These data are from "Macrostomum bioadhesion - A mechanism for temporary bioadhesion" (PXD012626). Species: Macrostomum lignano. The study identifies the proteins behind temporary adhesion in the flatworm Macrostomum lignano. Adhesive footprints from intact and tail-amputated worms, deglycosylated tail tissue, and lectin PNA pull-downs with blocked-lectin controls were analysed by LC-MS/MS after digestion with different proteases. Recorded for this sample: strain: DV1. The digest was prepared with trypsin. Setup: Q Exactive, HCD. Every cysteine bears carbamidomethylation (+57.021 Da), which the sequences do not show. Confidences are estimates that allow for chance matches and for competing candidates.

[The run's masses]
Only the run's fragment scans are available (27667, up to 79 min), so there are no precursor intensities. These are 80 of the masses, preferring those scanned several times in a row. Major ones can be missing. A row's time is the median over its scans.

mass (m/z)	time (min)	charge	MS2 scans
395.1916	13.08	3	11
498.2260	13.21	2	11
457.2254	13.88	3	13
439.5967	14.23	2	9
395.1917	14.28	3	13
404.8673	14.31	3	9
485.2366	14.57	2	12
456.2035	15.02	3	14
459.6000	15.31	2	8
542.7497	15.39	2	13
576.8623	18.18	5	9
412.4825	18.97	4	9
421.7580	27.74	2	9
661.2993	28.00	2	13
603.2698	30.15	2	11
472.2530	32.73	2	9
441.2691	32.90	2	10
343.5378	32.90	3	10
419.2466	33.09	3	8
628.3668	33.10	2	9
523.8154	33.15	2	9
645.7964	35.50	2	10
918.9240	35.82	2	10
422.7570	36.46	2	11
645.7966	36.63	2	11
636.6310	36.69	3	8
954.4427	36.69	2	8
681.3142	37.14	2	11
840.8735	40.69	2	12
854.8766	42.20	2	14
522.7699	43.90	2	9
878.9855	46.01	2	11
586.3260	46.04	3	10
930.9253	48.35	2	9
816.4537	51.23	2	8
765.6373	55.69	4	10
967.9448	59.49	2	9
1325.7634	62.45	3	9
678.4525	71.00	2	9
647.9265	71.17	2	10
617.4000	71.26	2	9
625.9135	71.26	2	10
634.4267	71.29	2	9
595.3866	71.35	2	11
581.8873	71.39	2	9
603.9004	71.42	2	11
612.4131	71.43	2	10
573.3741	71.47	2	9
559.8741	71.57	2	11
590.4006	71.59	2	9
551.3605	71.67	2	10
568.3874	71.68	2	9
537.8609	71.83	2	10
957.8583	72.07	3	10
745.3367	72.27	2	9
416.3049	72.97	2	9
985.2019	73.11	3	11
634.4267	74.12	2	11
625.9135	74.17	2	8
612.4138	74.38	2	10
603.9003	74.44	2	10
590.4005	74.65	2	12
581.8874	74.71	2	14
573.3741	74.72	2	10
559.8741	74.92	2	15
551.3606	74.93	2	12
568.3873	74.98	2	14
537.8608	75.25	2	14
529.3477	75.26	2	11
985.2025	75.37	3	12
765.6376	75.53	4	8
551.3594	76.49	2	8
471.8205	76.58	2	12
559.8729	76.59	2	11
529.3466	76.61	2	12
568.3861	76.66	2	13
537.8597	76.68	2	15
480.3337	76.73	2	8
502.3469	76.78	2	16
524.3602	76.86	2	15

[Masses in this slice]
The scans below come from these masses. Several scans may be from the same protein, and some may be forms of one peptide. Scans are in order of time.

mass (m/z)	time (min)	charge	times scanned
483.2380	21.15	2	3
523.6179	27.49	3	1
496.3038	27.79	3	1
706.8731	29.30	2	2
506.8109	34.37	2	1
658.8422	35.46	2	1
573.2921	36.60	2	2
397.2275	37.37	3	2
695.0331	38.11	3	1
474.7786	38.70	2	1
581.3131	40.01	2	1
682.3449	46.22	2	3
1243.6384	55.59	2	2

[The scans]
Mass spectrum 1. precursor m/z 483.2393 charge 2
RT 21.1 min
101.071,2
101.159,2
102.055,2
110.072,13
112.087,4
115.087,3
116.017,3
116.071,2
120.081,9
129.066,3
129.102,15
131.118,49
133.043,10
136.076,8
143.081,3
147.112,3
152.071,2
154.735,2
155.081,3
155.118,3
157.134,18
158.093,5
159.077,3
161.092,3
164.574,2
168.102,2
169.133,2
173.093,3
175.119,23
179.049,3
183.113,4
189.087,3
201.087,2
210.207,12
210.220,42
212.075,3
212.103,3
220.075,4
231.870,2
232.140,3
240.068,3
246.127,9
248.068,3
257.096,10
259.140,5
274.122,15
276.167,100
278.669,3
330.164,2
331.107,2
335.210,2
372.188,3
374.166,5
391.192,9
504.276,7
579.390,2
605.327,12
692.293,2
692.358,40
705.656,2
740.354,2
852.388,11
First choice: LCSTIDTR - 99%
Interpreted peaks: 276.167 is y2, 692.358 is y6, 175.119 is y1, 274.122 is b2, 605.327 is y5, 852.388 is y7, 133.043 is imm. C(cam), 391.192 is y3, 246.127 is a2, 504.276 is y4, 259.140 is y2-NH3, 374.166 is y3-NH3, 158.093 is y1-NH3, 220.075 is internal CS-CO, 112.087 is imm. R-NH3, 248.068 is internal CS, 161.092 is internal ST-CO, 189.087 is internal ST, 330.164 is internal TID

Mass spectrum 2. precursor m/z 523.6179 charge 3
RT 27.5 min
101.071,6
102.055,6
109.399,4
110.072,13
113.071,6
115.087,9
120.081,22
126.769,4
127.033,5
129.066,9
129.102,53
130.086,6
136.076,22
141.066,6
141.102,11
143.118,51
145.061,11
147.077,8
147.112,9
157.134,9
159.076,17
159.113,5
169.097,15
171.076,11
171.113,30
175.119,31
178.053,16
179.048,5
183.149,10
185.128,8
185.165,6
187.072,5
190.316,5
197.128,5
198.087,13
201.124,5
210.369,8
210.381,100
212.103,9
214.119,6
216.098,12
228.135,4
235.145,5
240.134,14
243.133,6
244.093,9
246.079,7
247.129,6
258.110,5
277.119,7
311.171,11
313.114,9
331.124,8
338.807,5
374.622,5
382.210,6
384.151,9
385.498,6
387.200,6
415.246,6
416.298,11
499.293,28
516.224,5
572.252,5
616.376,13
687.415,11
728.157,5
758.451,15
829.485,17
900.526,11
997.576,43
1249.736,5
First choice: VASGADAPAAAAAELKR - 99%
Interpreted peaks: 143.118 is a2, 997.576 is y10, 175.119 is y1, 171.113 is b2, 499.293 is y10++, 829.485 is y8, 758.451 is y7, 240.134 is b3-H2O, 616.376 is y5, 198.087 is internal ASG-H2O, 216.098 is internal ASG, 900.526 is y9, 416.298 is y3, 687.415 is y6, 311.171 is internal APAA, 244.093 is internal GAD, 331.124 is internal SGAD, 415.246 is y8++, 102.055 is imm. E, 382.210 is internal PAAAA, 214.119 is internal AAA, 258.110 is internal ADA

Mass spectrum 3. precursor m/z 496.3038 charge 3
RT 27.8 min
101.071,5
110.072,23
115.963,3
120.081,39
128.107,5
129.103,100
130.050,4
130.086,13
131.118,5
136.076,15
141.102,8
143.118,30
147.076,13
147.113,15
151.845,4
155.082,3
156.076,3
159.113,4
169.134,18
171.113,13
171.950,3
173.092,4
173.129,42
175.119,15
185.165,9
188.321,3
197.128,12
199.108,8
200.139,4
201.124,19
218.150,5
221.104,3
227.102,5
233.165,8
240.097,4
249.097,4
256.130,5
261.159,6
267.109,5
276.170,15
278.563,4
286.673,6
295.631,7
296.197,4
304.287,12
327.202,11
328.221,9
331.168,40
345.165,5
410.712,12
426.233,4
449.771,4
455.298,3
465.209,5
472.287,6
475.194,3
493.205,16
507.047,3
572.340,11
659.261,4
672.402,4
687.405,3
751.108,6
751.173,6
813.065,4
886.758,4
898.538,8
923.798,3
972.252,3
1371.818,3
First choice: LSLFKPTKPASVAK - 95%
Interpreted peaks: 129.103 is y1-H2O, 173.129 is a2, 120.081 is imm. F, 201.124 is b2, 147.113 is y1, 130.086 is y1-NH3, 327.202 is internal KPT, 572.340 is y6, 898.538 is y9, 286.673 is y6++, 218.150 is y2, 256.130 is internal PAS, 200.139 is y2-H2O, 449.771 is y9++, 296.197 is b3-H2O, 426.233 is internal PASVA, 159.113 is y3++, 455.298 is internal KPTK, 687.405 is y13++

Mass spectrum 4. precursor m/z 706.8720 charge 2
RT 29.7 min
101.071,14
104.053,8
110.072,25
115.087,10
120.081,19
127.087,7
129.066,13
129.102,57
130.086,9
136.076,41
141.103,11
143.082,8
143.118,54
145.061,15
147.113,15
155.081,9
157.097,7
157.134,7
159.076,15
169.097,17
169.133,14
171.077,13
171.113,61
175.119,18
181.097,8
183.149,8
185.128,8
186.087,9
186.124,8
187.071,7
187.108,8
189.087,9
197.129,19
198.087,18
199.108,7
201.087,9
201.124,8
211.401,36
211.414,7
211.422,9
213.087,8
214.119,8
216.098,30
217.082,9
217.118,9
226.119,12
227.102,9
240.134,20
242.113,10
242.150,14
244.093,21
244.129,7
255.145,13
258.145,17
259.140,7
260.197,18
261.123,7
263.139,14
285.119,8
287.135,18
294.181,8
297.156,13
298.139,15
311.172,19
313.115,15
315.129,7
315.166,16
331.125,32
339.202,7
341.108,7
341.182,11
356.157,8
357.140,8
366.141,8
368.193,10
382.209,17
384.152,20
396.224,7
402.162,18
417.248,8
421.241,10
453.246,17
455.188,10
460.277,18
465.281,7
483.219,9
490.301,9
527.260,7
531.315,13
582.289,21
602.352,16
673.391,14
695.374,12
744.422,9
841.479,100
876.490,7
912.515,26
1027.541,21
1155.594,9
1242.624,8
Against scan 2, this peptide measures about 156.10 Da lighter. Recurring here: that scan's b2. Shifted by that mass: scan 2's y3 to 260.197 (y2 here), y5 to 460.277 (y4 here), y6 to 531.315 (y5 here), y7 to 602.352 (y6 here), y8 to 673.391 (y7 here).
First choice: VASGADAPAAAAAELK - 99%
Interpreted peaks: 841.479 is y9, 171.113 is b2, 129.102 is y1-H2O, 143.118 is a2, 331.125 is internal SGAD, 216.098 is internal ASG, 912.515 is y10, 1027.541 is y11, 244.093 is internal GAD, 240.134 is b3-H2O, 311.172 is internal APAA, 460.277 is y4, 287.135 is internal ASGA, 260.197 is y2, 198.087 is internal ASG-H2O, 382.209 is internal PAAAA, 258.145 is b3, 453.246 is internal PAAAAA, 315.166 is b4, 602.352 is y6, 147.113 is y1, 673.391 is y7, 531.315 is y5, 297.156 is b4-H2O, 421.241 is y9++, 368.193 is b5-H2O, 483.219 is b6-H2O, 130.086 is y1-NH3, 744.422 is y8, 1155.594 is y13, 1242.624 is y14, 214.119 is internal AAA, 315.129 is internal GADA

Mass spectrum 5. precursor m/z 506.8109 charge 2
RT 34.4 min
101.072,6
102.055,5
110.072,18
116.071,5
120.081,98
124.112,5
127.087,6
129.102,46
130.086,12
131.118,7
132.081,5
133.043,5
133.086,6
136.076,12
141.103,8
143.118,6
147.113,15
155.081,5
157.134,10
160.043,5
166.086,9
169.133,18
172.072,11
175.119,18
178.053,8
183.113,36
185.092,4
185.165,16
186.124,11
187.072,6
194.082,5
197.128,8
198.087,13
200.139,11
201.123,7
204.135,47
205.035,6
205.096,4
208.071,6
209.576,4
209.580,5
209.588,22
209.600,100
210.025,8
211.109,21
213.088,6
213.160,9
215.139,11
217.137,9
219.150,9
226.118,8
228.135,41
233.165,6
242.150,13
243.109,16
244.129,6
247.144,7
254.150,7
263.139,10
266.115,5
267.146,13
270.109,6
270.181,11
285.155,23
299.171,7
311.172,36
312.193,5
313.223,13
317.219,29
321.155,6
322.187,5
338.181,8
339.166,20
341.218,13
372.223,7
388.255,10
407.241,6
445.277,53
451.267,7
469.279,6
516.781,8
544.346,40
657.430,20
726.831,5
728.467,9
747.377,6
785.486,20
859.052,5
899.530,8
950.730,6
First choice: LNGALVGALGK - 99%
Interpreted peaks: 445.277 is y5, 204.135 is y2, 129.102 is y1-H2O, 228.135 is b2, 544.346 is y6, 317.219 is y3, 285.155 is b3, 211.109 is b2-NH3, 657.430 is y7, 339.166 is b4-NH3, 785.486 is y9, 243.109 is internal NGA, 147.113 is y1, 267.146 is b3-H2O, 242.150 is internal GAL, 341.218 is internal GALV, 130.086 is y1-NH3, 186.124 is y2-H2O, 200.139 is a2, 270.181 is internal LVG, 388.255 is y4, 728.467 is y8, 899.530 is y10, 338.181 is b4-H2O, 299.171 is internal GALG, 451.267 is b5-H2O, 469.279 is b5

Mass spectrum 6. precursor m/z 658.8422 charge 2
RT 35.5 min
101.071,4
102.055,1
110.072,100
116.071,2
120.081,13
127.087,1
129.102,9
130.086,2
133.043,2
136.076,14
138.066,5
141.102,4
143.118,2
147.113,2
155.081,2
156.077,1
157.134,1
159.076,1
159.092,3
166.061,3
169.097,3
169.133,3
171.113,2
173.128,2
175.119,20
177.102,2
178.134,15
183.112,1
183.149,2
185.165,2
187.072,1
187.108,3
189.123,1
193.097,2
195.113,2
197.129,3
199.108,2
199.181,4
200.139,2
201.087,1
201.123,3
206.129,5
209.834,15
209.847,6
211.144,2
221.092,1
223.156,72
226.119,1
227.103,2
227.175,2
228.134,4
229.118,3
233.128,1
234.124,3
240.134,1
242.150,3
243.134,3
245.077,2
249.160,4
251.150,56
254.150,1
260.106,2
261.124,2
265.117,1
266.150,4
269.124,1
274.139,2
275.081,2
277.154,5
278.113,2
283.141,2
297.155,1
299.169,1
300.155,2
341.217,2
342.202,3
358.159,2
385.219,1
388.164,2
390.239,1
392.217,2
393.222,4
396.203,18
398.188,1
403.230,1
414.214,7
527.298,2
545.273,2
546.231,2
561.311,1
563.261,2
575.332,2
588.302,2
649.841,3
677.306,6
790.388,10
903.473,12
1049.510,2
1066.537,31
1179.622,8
First choice: HLYLLNCVER - 99%
Interpreted peaks: 110.072 is imm. H, 223.156 is a2, 251.150 is b2, 1066.537 is y8, 175.119 is y1, 396.203 is b3-H2O, 136.076 is imm. Y, 903.473 is y7, 790.388 is y6, 1179.622 is y9, 414.214 is b3, 677.306 is y5, 277.154 is internal LY, 249.160 is internal LY-CO, 199.181 is internal LL-CO, 228.134 is internal LN, 201.123 is internal VE-CO, 229.118 is internal VE, 649.841 is precursor-H2O++, 227.175 is internal LL, 527.298 is b4, 200.139 is internal LN-CO, 133.043 is imm. C(cam), 260.106 is internal CV, 388.164 is internal LNC, 275.081 is internal NC, 563.261 is y4, 546.231 is y4-NH3, 1049.510 is y8-NH3, 341.217 is internal LLN, 102.055 is imm. E, 403.230 is y3, 385.219 is y3-H2O, 390.239 is internal LYL

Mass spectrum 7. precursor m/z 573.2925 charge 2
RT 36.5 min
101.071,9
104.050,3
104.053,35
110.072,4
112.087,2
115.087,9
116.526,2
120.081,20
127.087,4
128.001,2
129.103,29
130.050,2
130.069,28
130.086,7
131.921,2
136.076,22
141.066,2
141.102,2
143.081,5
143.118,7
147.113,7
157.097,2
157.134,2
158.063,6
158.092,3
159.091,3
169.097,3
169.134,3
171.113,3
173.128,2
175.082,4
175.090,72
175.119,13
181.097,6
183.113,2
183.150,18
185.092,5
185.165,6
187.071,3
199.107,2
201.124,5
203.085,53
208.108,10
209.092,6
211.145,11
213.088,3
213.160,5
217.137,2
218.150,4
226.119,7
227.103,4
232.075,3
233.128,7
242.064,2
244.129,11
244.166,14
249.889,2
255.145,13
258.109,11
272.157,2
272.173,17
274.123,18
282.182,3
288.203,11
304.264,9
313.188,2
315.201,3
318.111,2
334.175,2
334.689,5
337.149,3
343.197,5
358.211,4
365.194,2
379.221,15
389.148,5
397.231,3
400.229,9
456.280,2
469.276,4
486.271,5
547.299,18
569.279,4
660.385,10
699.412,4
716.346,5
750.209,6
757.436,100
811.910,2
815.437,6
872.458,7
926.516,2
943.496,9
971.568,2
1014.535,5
First choice: MAADPLFQPR - 99%
Interpreted peaks: 757.436 is y6, 175.090 is a2, 203.085 is b2, 104.053 is imm. M, 120.081 is imm. F, 547.299 is y4, 183.150 is internal PL-CO, 274.123 is b3, 272.173 is y2, 379.221 is y6++, 175.119 is y1, 255.145 is y2-NH3, 258.109 is internal AAD, 211.145 is internal PL, 660.385 is y5, 115.087 is internal AA-CO, 101.071 is imm. Q, 943.496 is y8, 400.229 is y3, 872.458 is y7, 226.119 is internal QP, 486.271 is internal PLFQ, 185.092 is internal DP-CO, 1014.535 is y9, 143.081 is internal AA, 389.148 is b4, 358.211 is internal PLF, 187.071 is internal AD, 213.088 is internal DP, 158.092 is y1-NH3, 112.087 is imm. R-NH3

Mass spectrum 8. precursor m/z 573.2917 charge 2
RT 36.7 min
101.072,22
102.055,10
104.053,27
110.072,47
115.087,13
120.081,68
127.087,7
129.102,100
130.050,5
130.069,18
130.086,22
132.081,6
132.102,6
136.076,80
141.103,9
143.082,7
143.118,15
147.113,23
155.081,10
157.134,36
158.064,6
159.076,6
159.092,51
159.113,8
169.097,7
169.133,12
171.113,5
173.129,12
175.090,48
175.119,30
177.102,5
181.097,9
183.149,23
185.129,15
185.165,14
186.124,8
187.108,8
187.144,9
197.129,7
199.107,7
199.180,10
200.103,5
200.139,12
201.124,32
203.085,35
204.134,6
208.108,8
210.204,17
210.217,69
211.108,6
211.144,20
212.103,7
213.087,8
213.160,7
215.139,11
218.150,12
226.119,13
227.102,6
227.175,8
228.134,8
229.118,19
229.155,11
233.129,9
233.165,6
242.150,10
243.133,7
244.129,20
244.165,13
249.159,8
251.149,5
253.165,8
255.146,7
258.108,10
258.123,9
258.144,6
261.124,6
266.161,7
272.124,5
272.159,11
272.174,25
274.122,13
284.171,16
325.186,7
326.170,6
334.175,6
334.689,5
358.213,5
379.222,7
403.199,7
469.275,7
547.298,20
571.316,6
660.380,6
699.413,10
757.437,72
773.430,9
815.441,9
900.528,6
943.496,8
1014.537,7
Same precursor as scan 7 and at about the same time. Recurring here: scan 7's y1, y2, y4, y5, y6, y6++, y8 and y9.
First choice: MAADPLFQPR - 99%
Interpreted peaks: 757.437 is y6, 120.081 is imm. F, 175.090 is a2, 203.085 is b2, 175.119 is y1, 104.053 is imm. M, 272.174 is y2, 101.072 is imm. Q, 547.298 is y4, 274.122 is b3, 258.108 is internal AAD, 943.496 is y8, 255.146 is y2-NH3, 379.222 is y6++, 1014.537 is y9, 660.380 is y5, 326.170 is internal DPL, 358.213 is internal PLF

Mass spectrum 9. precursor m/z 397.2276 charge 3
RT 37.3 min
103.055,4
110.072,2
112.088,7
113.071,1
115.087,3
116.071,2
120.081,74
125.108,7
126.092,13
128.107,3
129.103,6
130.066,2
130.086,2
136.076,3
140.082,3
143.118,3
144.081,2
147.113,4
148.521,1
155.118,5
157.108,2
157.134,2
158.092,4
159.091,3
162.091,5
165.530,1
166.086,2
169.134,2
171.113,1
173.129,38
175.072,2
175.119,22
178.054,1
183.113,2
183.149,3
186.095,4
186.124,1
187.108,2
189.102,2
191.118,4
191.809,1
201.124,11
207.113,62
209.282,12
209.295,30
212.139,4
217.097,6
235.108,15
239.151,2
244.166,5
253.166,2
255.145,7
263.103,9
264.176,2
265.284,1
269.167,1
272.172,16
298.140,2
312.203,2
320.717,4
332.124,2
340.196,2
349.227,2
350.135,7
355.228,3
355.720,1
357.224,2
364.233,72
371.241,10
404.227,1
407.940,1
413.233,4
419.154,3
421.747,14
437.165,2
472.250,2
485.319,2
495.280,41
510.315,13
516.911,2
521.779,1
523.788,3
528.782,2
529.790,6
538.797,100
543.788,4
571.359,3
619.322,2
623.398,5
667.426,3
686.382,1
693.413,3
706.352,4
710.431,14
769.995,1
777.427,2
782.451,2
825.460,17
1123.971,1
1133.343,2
First choice: LSFDSIRVPR - 99%
Interpreted peaks: 538.797 is y9++, 120.081 is imm. F, 364.233 is y6++, 207.113 is internal SF-CO, 495.280 is y8++, 173.129 is a2, 175.119 is y1, 825.460 is y7-NH3, 272.172 is y2, 235.108 is internal SF, 710.431 is y6-NH3, 421.747 is y7++, 510.315 is y4-NH3, 201.124 is b2, 371.241 is y3, 263.103 is internal FD, 350.135 is internal SFD, 112.088 is imm. R-NH3, 255.145 is y2-NH3, 217.097 is internal SF-H2O, 529.790 is y9-H2O++, 623.398 is y5-NH3, 320.717 is y5++, 158.092 is y1-NH3, 413.233 is y7-NH3++, 355.228 is y6-H2O++, 183.113 is b2-H2O, 332.124 is internal SFD-H2O, 472.250 is internal DSIR, 437.165 is internal SFDS, 157.108 is y1-H2O, 312.203 is y5-NH3++, 264.176 is y4++, 357.224 is internal SIR, 186.124 is y3++, 355.720 is y6-NH3++

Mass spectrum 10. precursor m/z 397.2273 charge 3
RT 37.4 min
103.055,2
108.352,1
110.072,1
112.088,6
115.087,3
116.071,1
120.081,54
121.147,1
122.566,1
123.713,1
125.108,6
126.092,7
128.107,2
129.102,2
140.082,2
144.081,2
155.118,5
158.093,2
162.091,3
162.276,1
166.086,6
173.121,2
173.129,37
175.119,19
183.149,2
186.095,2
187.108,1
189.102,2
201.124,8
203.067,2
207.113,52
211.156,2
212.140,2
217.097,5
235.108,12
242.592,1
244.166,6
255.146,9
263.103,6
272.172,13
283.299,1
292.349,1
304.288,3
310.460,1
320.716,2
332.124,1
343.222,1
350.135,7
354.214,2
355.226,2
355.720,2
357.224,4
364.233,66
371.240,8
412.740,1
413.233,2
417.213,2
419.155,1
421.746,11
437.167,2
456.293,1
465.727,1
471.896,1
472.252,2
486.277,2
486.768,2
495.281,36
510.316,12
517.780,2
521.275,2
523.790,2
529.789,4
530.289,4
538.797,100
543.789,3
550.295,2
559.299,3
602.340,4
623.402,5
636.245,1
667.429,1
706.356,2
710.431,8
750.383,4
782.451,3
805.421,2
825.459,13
The same precursor as scan 9 and at about the same time. The peaks in common include that scan's y1, y2, y3, y5++, y6++, y7++, y8++ and y9++.
First choice: LSFDSIRVPR - 99%
Interpreted peaks: 538.797 is y9++, 364.233 is y6++, 120.081 is imm. F, 207.113 is internal SF-CO, 173.129 is a2, 495.281 is y8++, 175.119 is y1, 825.459 is y7-NH3, 272.172 is y2, 510.316 is y4-NH3, 235.108 is internal SF, 421.746 is y7++, 255.146 is y2-NH3, 710.431 is y6-NH3, 201.124 is b2, 371.240 is y3, 350.135 is internal SFD, 112.088 is imm. R-NH3, 263.103 is internal FD, 623.402 is y5-NH3, 217.097 is internal SF-H2O, 530.289 is y9-H2O++ isotope, 529.789 is y9-H2O++, 357.224 is internal SIR, 320.716 is y5++, 203.067 is internal DS, 355.720 is y6-NH3++, 437.167 is internal SFDS, 158.093 is y1-NH3, 413.233 is y7-NH3++, 354.214 is y3-NH3, 486.277 is y8-H2O++, 355.226 is y6-H2O++, 472.252 is internal DSIR, 486.768 is y8-NH3++, 456.293 is internal SIRV, 332.124 is internal SFD-H2O, 412.740 is y7-H2O++

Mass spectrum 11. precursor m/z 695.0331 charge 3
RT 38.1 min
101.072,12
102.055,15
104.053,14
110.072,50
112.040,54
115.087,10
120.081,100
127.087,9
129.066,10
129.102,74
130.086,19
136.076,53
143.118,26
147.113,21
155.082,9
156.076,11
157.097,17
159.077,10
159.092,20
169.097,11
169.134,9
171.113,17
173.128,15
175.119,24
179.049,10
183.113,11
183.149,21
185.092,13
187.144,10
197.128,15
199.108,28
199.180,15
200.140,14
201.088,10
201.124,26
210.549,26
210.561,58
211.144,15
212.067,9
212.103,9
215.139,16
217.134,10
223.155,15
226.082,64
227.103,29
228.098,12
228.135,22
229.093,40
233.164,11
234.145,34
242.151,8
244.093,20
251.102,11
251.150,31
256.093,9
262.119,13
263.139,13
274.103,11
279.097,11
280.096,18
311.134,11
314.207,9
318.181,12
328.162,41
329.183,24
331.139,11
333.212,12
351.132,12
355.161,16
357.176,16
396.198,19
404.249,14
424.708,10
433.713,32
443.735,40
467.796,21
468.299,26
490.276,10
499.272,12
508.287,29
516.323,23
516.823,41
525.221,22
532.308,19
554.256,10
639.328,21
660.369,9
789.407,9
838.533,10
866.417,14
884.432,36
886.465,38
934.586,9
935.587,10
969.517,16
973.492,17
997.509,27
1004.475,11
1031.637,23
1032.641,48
First choice: HLGSIMSTGLISPEQGAAVSK - 99%
Interpreted peaks: 129.102 is y1-H2O, 110.072 is imm. H, 328.162 is internal QGAA, 443.735 is y9++, 886.465 is y9, 884.432 is b9, 234.145 is y2, 433.713 is b9-H2O++, 251.150 is b2, 508.287 is b5, 997.509 is b10, 329.183 is internal AAVS, 147.113 is y1, 639.328 is b6, 532.308 is y6, 130.086 is y1-NH3, 973.492 is y10, 969.517 is a10, 355.161 is internal PEQ, 102.055 is imm. E, 223.155 is a2, 404.249 is y4, 866.417 is b9-H2O, 104.053 is imm. M, 101.072 is imm. Q, 333.212 is y3, 490.276 is b5-H2O, 554.256 is internal PEQGAA, 314.207 is internal LIS, 789.407 is y8, 660.369 is y7, 242.151 is internal AAV

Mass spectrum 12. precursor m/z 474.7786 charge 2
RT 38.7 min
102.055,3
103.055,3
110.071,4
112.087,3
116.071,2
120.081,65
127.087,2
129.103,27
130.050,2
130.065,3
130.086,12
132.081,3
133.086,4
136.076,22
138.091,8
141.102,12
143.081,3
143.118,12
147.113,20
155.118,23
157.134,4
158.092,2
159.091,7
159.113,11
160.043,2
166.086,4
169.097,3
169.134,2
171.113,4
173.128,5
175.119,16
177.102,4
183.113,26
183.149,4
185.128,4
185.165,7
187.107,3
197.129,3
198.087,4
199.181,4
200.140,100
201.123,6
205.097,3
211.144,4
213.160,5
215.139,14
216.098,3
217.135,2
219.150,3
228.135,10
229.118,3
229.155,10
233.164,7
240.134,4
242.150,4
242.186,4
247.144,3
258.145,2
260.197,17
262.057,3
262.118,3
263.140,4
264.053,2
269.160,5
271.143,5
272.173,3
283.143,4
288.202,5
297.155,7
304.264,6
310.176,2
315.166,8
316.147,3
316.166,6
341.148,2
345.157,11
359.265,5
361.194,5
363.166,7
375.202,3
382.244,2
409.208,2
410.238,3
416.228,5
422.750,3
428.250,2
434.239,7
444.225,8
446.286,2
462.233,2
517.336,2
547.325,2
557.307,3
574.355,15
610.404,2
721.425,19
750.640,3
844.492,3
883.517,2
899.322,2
First choice: NLFGGTVLK - 99%
Interpreted peaks: 200.140 is a2, 120.081 is imm. F, 129.103 is y1-H2O, 147.113 is y1, 721.425 is y7, 260.197 is y2, 574.355 is y6, 130.086 is y1-NH3, 228.135 is b2, 315.166 is internal GGTV, 363.166 is internal FGGT, 359.265 is y3, 198.087 is internal GGT-H2O, 242.186 is y2-H2O, 240.134 is internal GTV-H2O, 375.202 is b3, 262.118 is internal FGG, 216.098 is internal GGT, 517.336 is y5, 258.145 is internal GTV

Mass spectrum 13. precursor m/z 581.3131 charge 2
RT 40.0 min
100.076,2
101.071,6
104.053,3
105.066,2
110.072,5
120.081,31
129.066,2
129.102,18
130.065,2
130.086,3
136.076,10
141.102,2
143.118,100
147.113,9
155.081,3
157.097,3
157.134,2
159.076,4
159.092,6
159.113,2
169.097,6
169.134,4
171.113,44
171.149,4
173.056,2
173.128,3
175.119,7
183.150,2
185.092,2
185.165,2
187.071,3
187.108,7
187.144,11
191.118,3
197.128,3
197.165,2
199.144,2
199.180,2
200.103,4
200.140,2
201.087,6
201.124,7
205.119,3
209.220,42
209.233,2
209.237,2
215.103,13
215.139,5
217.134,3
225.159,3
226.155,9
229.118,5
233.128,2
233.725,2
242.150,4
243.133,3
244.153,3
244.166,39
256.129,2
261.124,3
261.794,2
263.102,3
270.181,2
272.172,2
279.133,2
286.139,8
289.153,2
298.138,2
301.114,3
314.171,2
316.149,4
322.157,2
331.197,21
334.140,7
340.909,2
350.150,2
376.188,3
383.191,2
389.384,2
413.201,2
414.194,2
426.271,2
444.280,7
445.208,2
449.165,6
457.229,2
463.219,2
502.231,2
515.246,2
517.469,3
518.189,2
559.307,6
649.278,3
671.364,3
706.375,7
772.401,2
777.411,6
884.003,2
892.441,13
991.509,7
First choice: AVVDAFDLSPK - 99%
Interpreted peaks: 143.118 is a2, 171.113 is b2, 244.166 is y2, 120.081 is imm. F, 331.197 is y3, 129.102 is y1-H2O, 892.441 is y8, 215.103 is internal VD, 226.155 is y2-H2O, 147.113 is y1, 286.139 is internal VDA, 187.108 is internal VD-CO, 991.509 is y9, 706.375 is y6, 201.124 is internal LS, 334.140 is internal DAF, 444.280 is y4, 559.307 is y5, 449.165 is internal DAFD, 777.411 is y7, 229.118 is internal DL, 159.076 is internal DA-CO, 316.149 is internal DLS, 171.149 is internal VV-CO, 130.086 is y1-NH3, 263.102 is internal FD, 187.071 is internal DA, 157.097 is internal SP-CO, 173.128 is internal LS-CO, 376.188 is internal FDL, 426.271 is y4-H2O, 314.171 is y3-NH3, 270.181 is b3, 185.092 is internal SP, 298.138 is internal DLS-H2O, 413.201 is internal DLSP, 199.144 is internal VV, 463.219 is internal FDLS

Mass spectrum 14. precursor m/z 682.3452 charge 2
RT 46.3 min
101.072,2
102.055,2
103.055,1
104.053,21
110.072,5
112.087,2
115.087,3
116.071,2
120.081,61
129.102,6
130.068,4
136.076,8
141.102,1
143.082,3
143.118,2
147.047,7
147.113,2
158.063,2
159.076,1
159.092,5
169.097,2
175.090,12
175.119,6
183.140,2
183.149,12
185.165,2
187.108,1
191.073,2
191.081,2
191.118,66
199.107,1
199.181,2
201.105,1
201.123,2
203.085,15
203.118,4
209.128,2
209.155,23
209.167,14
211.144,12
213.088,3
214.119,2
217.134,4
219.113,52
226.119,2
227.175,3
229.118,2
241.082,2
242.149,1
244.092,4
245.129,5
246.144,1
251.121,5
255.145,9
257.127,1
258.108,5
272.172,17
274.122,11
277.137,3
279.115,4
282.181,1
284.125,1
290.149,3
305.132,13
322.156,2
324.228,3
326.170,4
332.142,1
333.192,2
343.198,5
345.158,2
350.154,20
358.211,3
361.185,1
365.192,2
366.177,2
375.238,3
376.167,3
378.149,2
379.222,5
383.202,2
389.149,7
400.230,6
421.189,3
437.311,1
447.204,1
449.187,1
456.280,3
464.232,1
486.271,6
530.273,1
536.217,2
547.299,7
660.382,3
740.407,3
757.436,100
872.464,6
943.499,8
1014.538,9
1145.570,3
Relative to scan 7, this peptide measures about 218.11 Da heavier. Recurring here: scan 7's y3, y4, y5, y6, y6++, y7, y8 and y9. Shifted by that mass: that scan's b2 to 421.189 (b4 here).
First choice: AFMAADPLFQPR - 99%
Interpreted peaks: 757.436 is y6, 191.118 is a2, 120.081 is imm. F, 219.113 is b2, 104.053 is imm. M, 350.154 is b3, 272.172 is y2, 203.085 is internal MA, 183.149 is internal PL-CO, 211.144 is internal PL, 175.090 is internal MA-CO, 274.122 is internal MAA, 1014.538 is y9, 255.145 is y2-NH3, 943.499 is y8, 389.149 is internal MAAD, 547.299 is y4, 175.119 is y1, 872.464 is y7, 486.271 is internal PLFQ, 400.230 is y3, 258.108 is internal AAD, 251.121 is internal FM-CO, 379.222 is y6++, 326.170 is internal DPL, 279.115 is internal FM, 740.407 is y6-NH3, 1145.570 is y10, 421.189 is b4, 115.087 is internal AA-CO, 358.211 is internal PLF, 660.382 is y5, 143.082 is internal AA, 213.088 is internal DP, 383.202 is y3-NH3, 101.072 is imm. Q, 112.087 is imm. R-NH3, 322.156 is a3, 226.119 is internal QP, 332.142 is b3-H2O, 201.105 is b2-H2O, 530.273 is y4-NH3, 284.125 is internal ADP

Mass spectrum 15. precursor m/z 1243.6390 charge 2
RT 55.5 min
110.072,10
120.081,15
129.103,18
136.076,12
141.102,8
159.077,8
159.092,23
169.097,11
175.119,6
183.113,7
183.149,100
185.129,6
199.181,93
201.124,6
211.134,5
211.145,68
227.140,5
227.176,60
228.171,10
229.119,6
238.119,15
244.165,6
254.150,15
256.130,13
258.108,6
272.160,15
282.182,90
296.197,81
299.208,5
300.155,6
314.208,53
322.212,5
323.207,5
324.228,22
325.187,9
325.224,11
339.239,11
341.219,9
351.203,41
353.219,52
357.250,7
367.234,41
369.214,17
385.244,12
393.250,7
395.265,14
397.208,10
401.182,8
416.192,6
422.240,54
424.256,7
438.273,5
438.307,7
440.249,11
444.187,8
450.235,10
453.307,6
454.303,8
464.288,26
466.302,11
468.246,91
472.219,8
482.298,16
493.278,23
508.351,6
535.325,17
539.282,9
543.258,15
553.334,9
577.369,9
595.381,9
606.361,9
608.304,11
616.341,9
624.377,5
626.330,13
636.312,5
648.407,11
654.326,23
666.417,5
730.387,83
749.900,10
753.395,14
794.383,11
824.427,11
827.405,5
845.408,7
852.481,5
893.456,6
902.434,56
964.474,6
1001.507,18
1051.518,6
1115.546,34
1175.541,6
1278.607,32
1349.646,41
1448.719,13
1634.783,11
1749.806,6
First choice: LLSAPIAADWVAYNVGDNRGEVVG - 99%
Interpreted peaks: 183.149 is internal PI-CO, 199.181 is a2, 468.246 is internal PIAAD, 282.182 is internal API, 730.387 is y7, 296.197 is b3-H2O, 211.145 is internal PI, 227.176 is b2, 902.434 is y9, 314.208 is b3, 353.219 is internal APIA, 1349.646 is y13, 367.234 is b4-H2O, 1115.546 is y11, 1278.607 is y12, 464.288 is b5-H2O, 159.092 is imm. W, 654.326 is internal PIAADW, 1001.507 is y10, 369.214 is internal LSAP, 482.298 is b5, 238.119 is internal SAP-H2O, 272.160 is internal LSA, 254.150 is internal LSA-H2O, 256.130 is internal SAP, 1448.719 is y14, 385.244 is b4, 136.076 is imm. Y, 169.097 is internal AP, 1634.783 is y15, 648.407 is b7-H2O, 595.381 is b6, 577.369 is b6-H2O, 616.341 is y6, 159.077 is internal SA, 141.102 is internal AP-CO, 444.187 is internal AADW, 401.182 is internal DWV, 472.219 is internal ADWV, 454.303 is a5, 357.250 is a4, 845.408 is y8, 183.113 is internal LS-H2O, 258.108 is internal AAD, 1749.806 is y16, 185.129 is internal IA, 201.124 is internal LS, 1051.518 is y20++, 229.119 is internal EV, 852.481 is b9, 827.405 is y8-H2O, 666.417 is b7

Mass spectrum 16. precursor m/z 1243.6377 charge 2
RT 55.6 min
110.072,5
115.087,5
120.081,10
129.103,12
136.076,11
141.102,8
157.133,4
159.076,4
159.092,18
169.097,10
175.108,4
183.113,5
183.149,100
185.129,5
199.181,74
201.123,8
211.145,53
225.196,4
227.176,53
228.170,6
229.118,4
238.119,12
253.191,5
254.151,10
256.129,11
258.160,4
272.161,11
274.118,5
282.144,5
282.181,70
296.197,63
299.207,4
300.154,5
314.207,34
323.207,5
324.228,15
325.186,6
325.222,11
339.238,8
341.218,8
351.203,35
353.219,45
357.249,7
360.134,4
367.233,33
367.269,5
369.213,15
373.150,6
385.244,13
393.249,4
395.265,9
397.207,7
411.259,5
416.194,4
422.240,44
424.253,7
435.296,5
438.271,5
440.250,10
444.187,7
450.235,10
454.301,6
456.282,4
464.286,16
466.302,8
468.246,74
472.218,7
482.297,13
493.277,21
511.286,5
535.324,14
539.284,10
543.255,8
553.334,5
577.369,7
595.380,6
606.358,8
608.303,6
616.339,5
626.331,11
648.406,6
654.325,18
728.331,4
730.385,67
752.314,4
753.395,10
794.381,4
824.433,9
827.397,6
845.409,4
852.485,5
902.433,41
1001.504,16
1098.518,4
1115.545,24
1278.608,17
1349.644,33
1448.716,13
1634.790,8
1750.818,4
The same precursor as scan 15 and at about the same time. Recurring here: that scan's y8, y9, y10, y11, y12, y13, y14 and y15.
First choice: LLSAPIAADWVAYNVGDNRGEVVG - 99%
Interpreted peaks: 468.246 is internal PIAAD, 199.181 is a2, 282.181 is internal API, 730.385 is y7, 296.197 is b3-H2O, 227.176 is b2, 353.219 is internal APIA, 902.433 is y9, 314.207 is b3, 367.233 is b4-H2O, 1349.644 is y13, 1115.545 is y11, 654.325 is internal PIAADW, 159.092 is imm. W, 1278.608 is y12, 1001.504 is y10, 464.286 is b5-H2O, 369.213 is internal LSAP, 385.244 is b4, 482.297 is b5, 1448.716 is y14, 238.119 is internal SAP-H2O, 272.161 is internal LSA, 256.129 is internal SAP, 136.076 is imm. Y, 254.151 is internal LSA-H2O, 1634.790 is y15, 577.369 is b6-H2O, 472.218 is internal ADWV, 444.187 is internal AADW, 357.249 is a4, 373.150 is internal ADW, 454.301 is a5, 827.397 is y8-H2O, 648.406 is b7-H2O, 595.380 is b6, 616.339 is y6, 852.485 is b9, 175.108 is y2, 845.409 is y8, 1098.518 is y11-NH3

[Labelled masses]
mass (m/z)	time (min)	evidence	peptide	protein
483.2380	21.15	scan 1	LCSTIDTR	Acyl-coenzyme A oxidase (A0A1I8JCL7)
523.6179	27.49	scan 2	VASGADAPAAAAAELKR	Acyl-coenzyme A oxidase (A0A1I8JCL7)
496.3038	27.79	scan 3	LSLFKPTKPASVAK	Acyl-coenzyme A oxidase (A0A1I8JCL7)
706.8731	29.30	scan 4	VASGADAPAAAAAELK	Acyl-coenzyme A oxidase (A0A1I8JCL7)
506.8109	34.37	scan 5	LNGALVGALGK	Acyl-coenzyme A oxidase (A0A1I8JCL7)
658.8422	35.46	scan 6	HLYLLNCVER	Acyl-coenzyme A oxidase (A0A1I8JCL7)
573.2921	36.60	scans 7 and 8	MAADPLFQPR	Acyl-coenzyme A oxidase (A0A1I8JCL7)
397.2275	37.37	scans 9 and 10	LSFDSIRVPR	Acyl-coenzyme A oxidase (A0A1I8JCL7)
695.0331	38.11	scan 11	HLGSIMSTGLISPEQGAAVSK	Acyl-coenzyme A oxidase (A0A1I8JCL7)
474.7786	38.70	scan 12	NLFGGTVLK	Acyl-coenzyme A oxidase (A0A1I8JCL7)
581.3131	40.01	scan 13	AVVDAFDLSPK	Acyl-coenzyme A oxidase (A0A1I8JCL7)
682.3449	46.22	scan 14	AFMAADPLFQPR	Acyl-coenzyme A oxidase (A0A1I8JCL7)
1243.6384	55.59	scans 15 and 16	LLSAPIAADWVAYNVGDNRGEVVG	Acyl-coenzyme A oxidase (A0A1I8JCL7)

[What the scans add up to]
- Scans 1, 2, 3, 4, 5, 6, 7, 8, 9, 10, 11, 12, 13, 14, 15 and 16: 13 peptides of Acyl-coenzyme A oxidase (A0A1I8JCL7). These scans cover residues 24-40, 55-66, 126-134, 260-269, 454-467, 489-499, 555-585 and 590-632 of its 632 residues.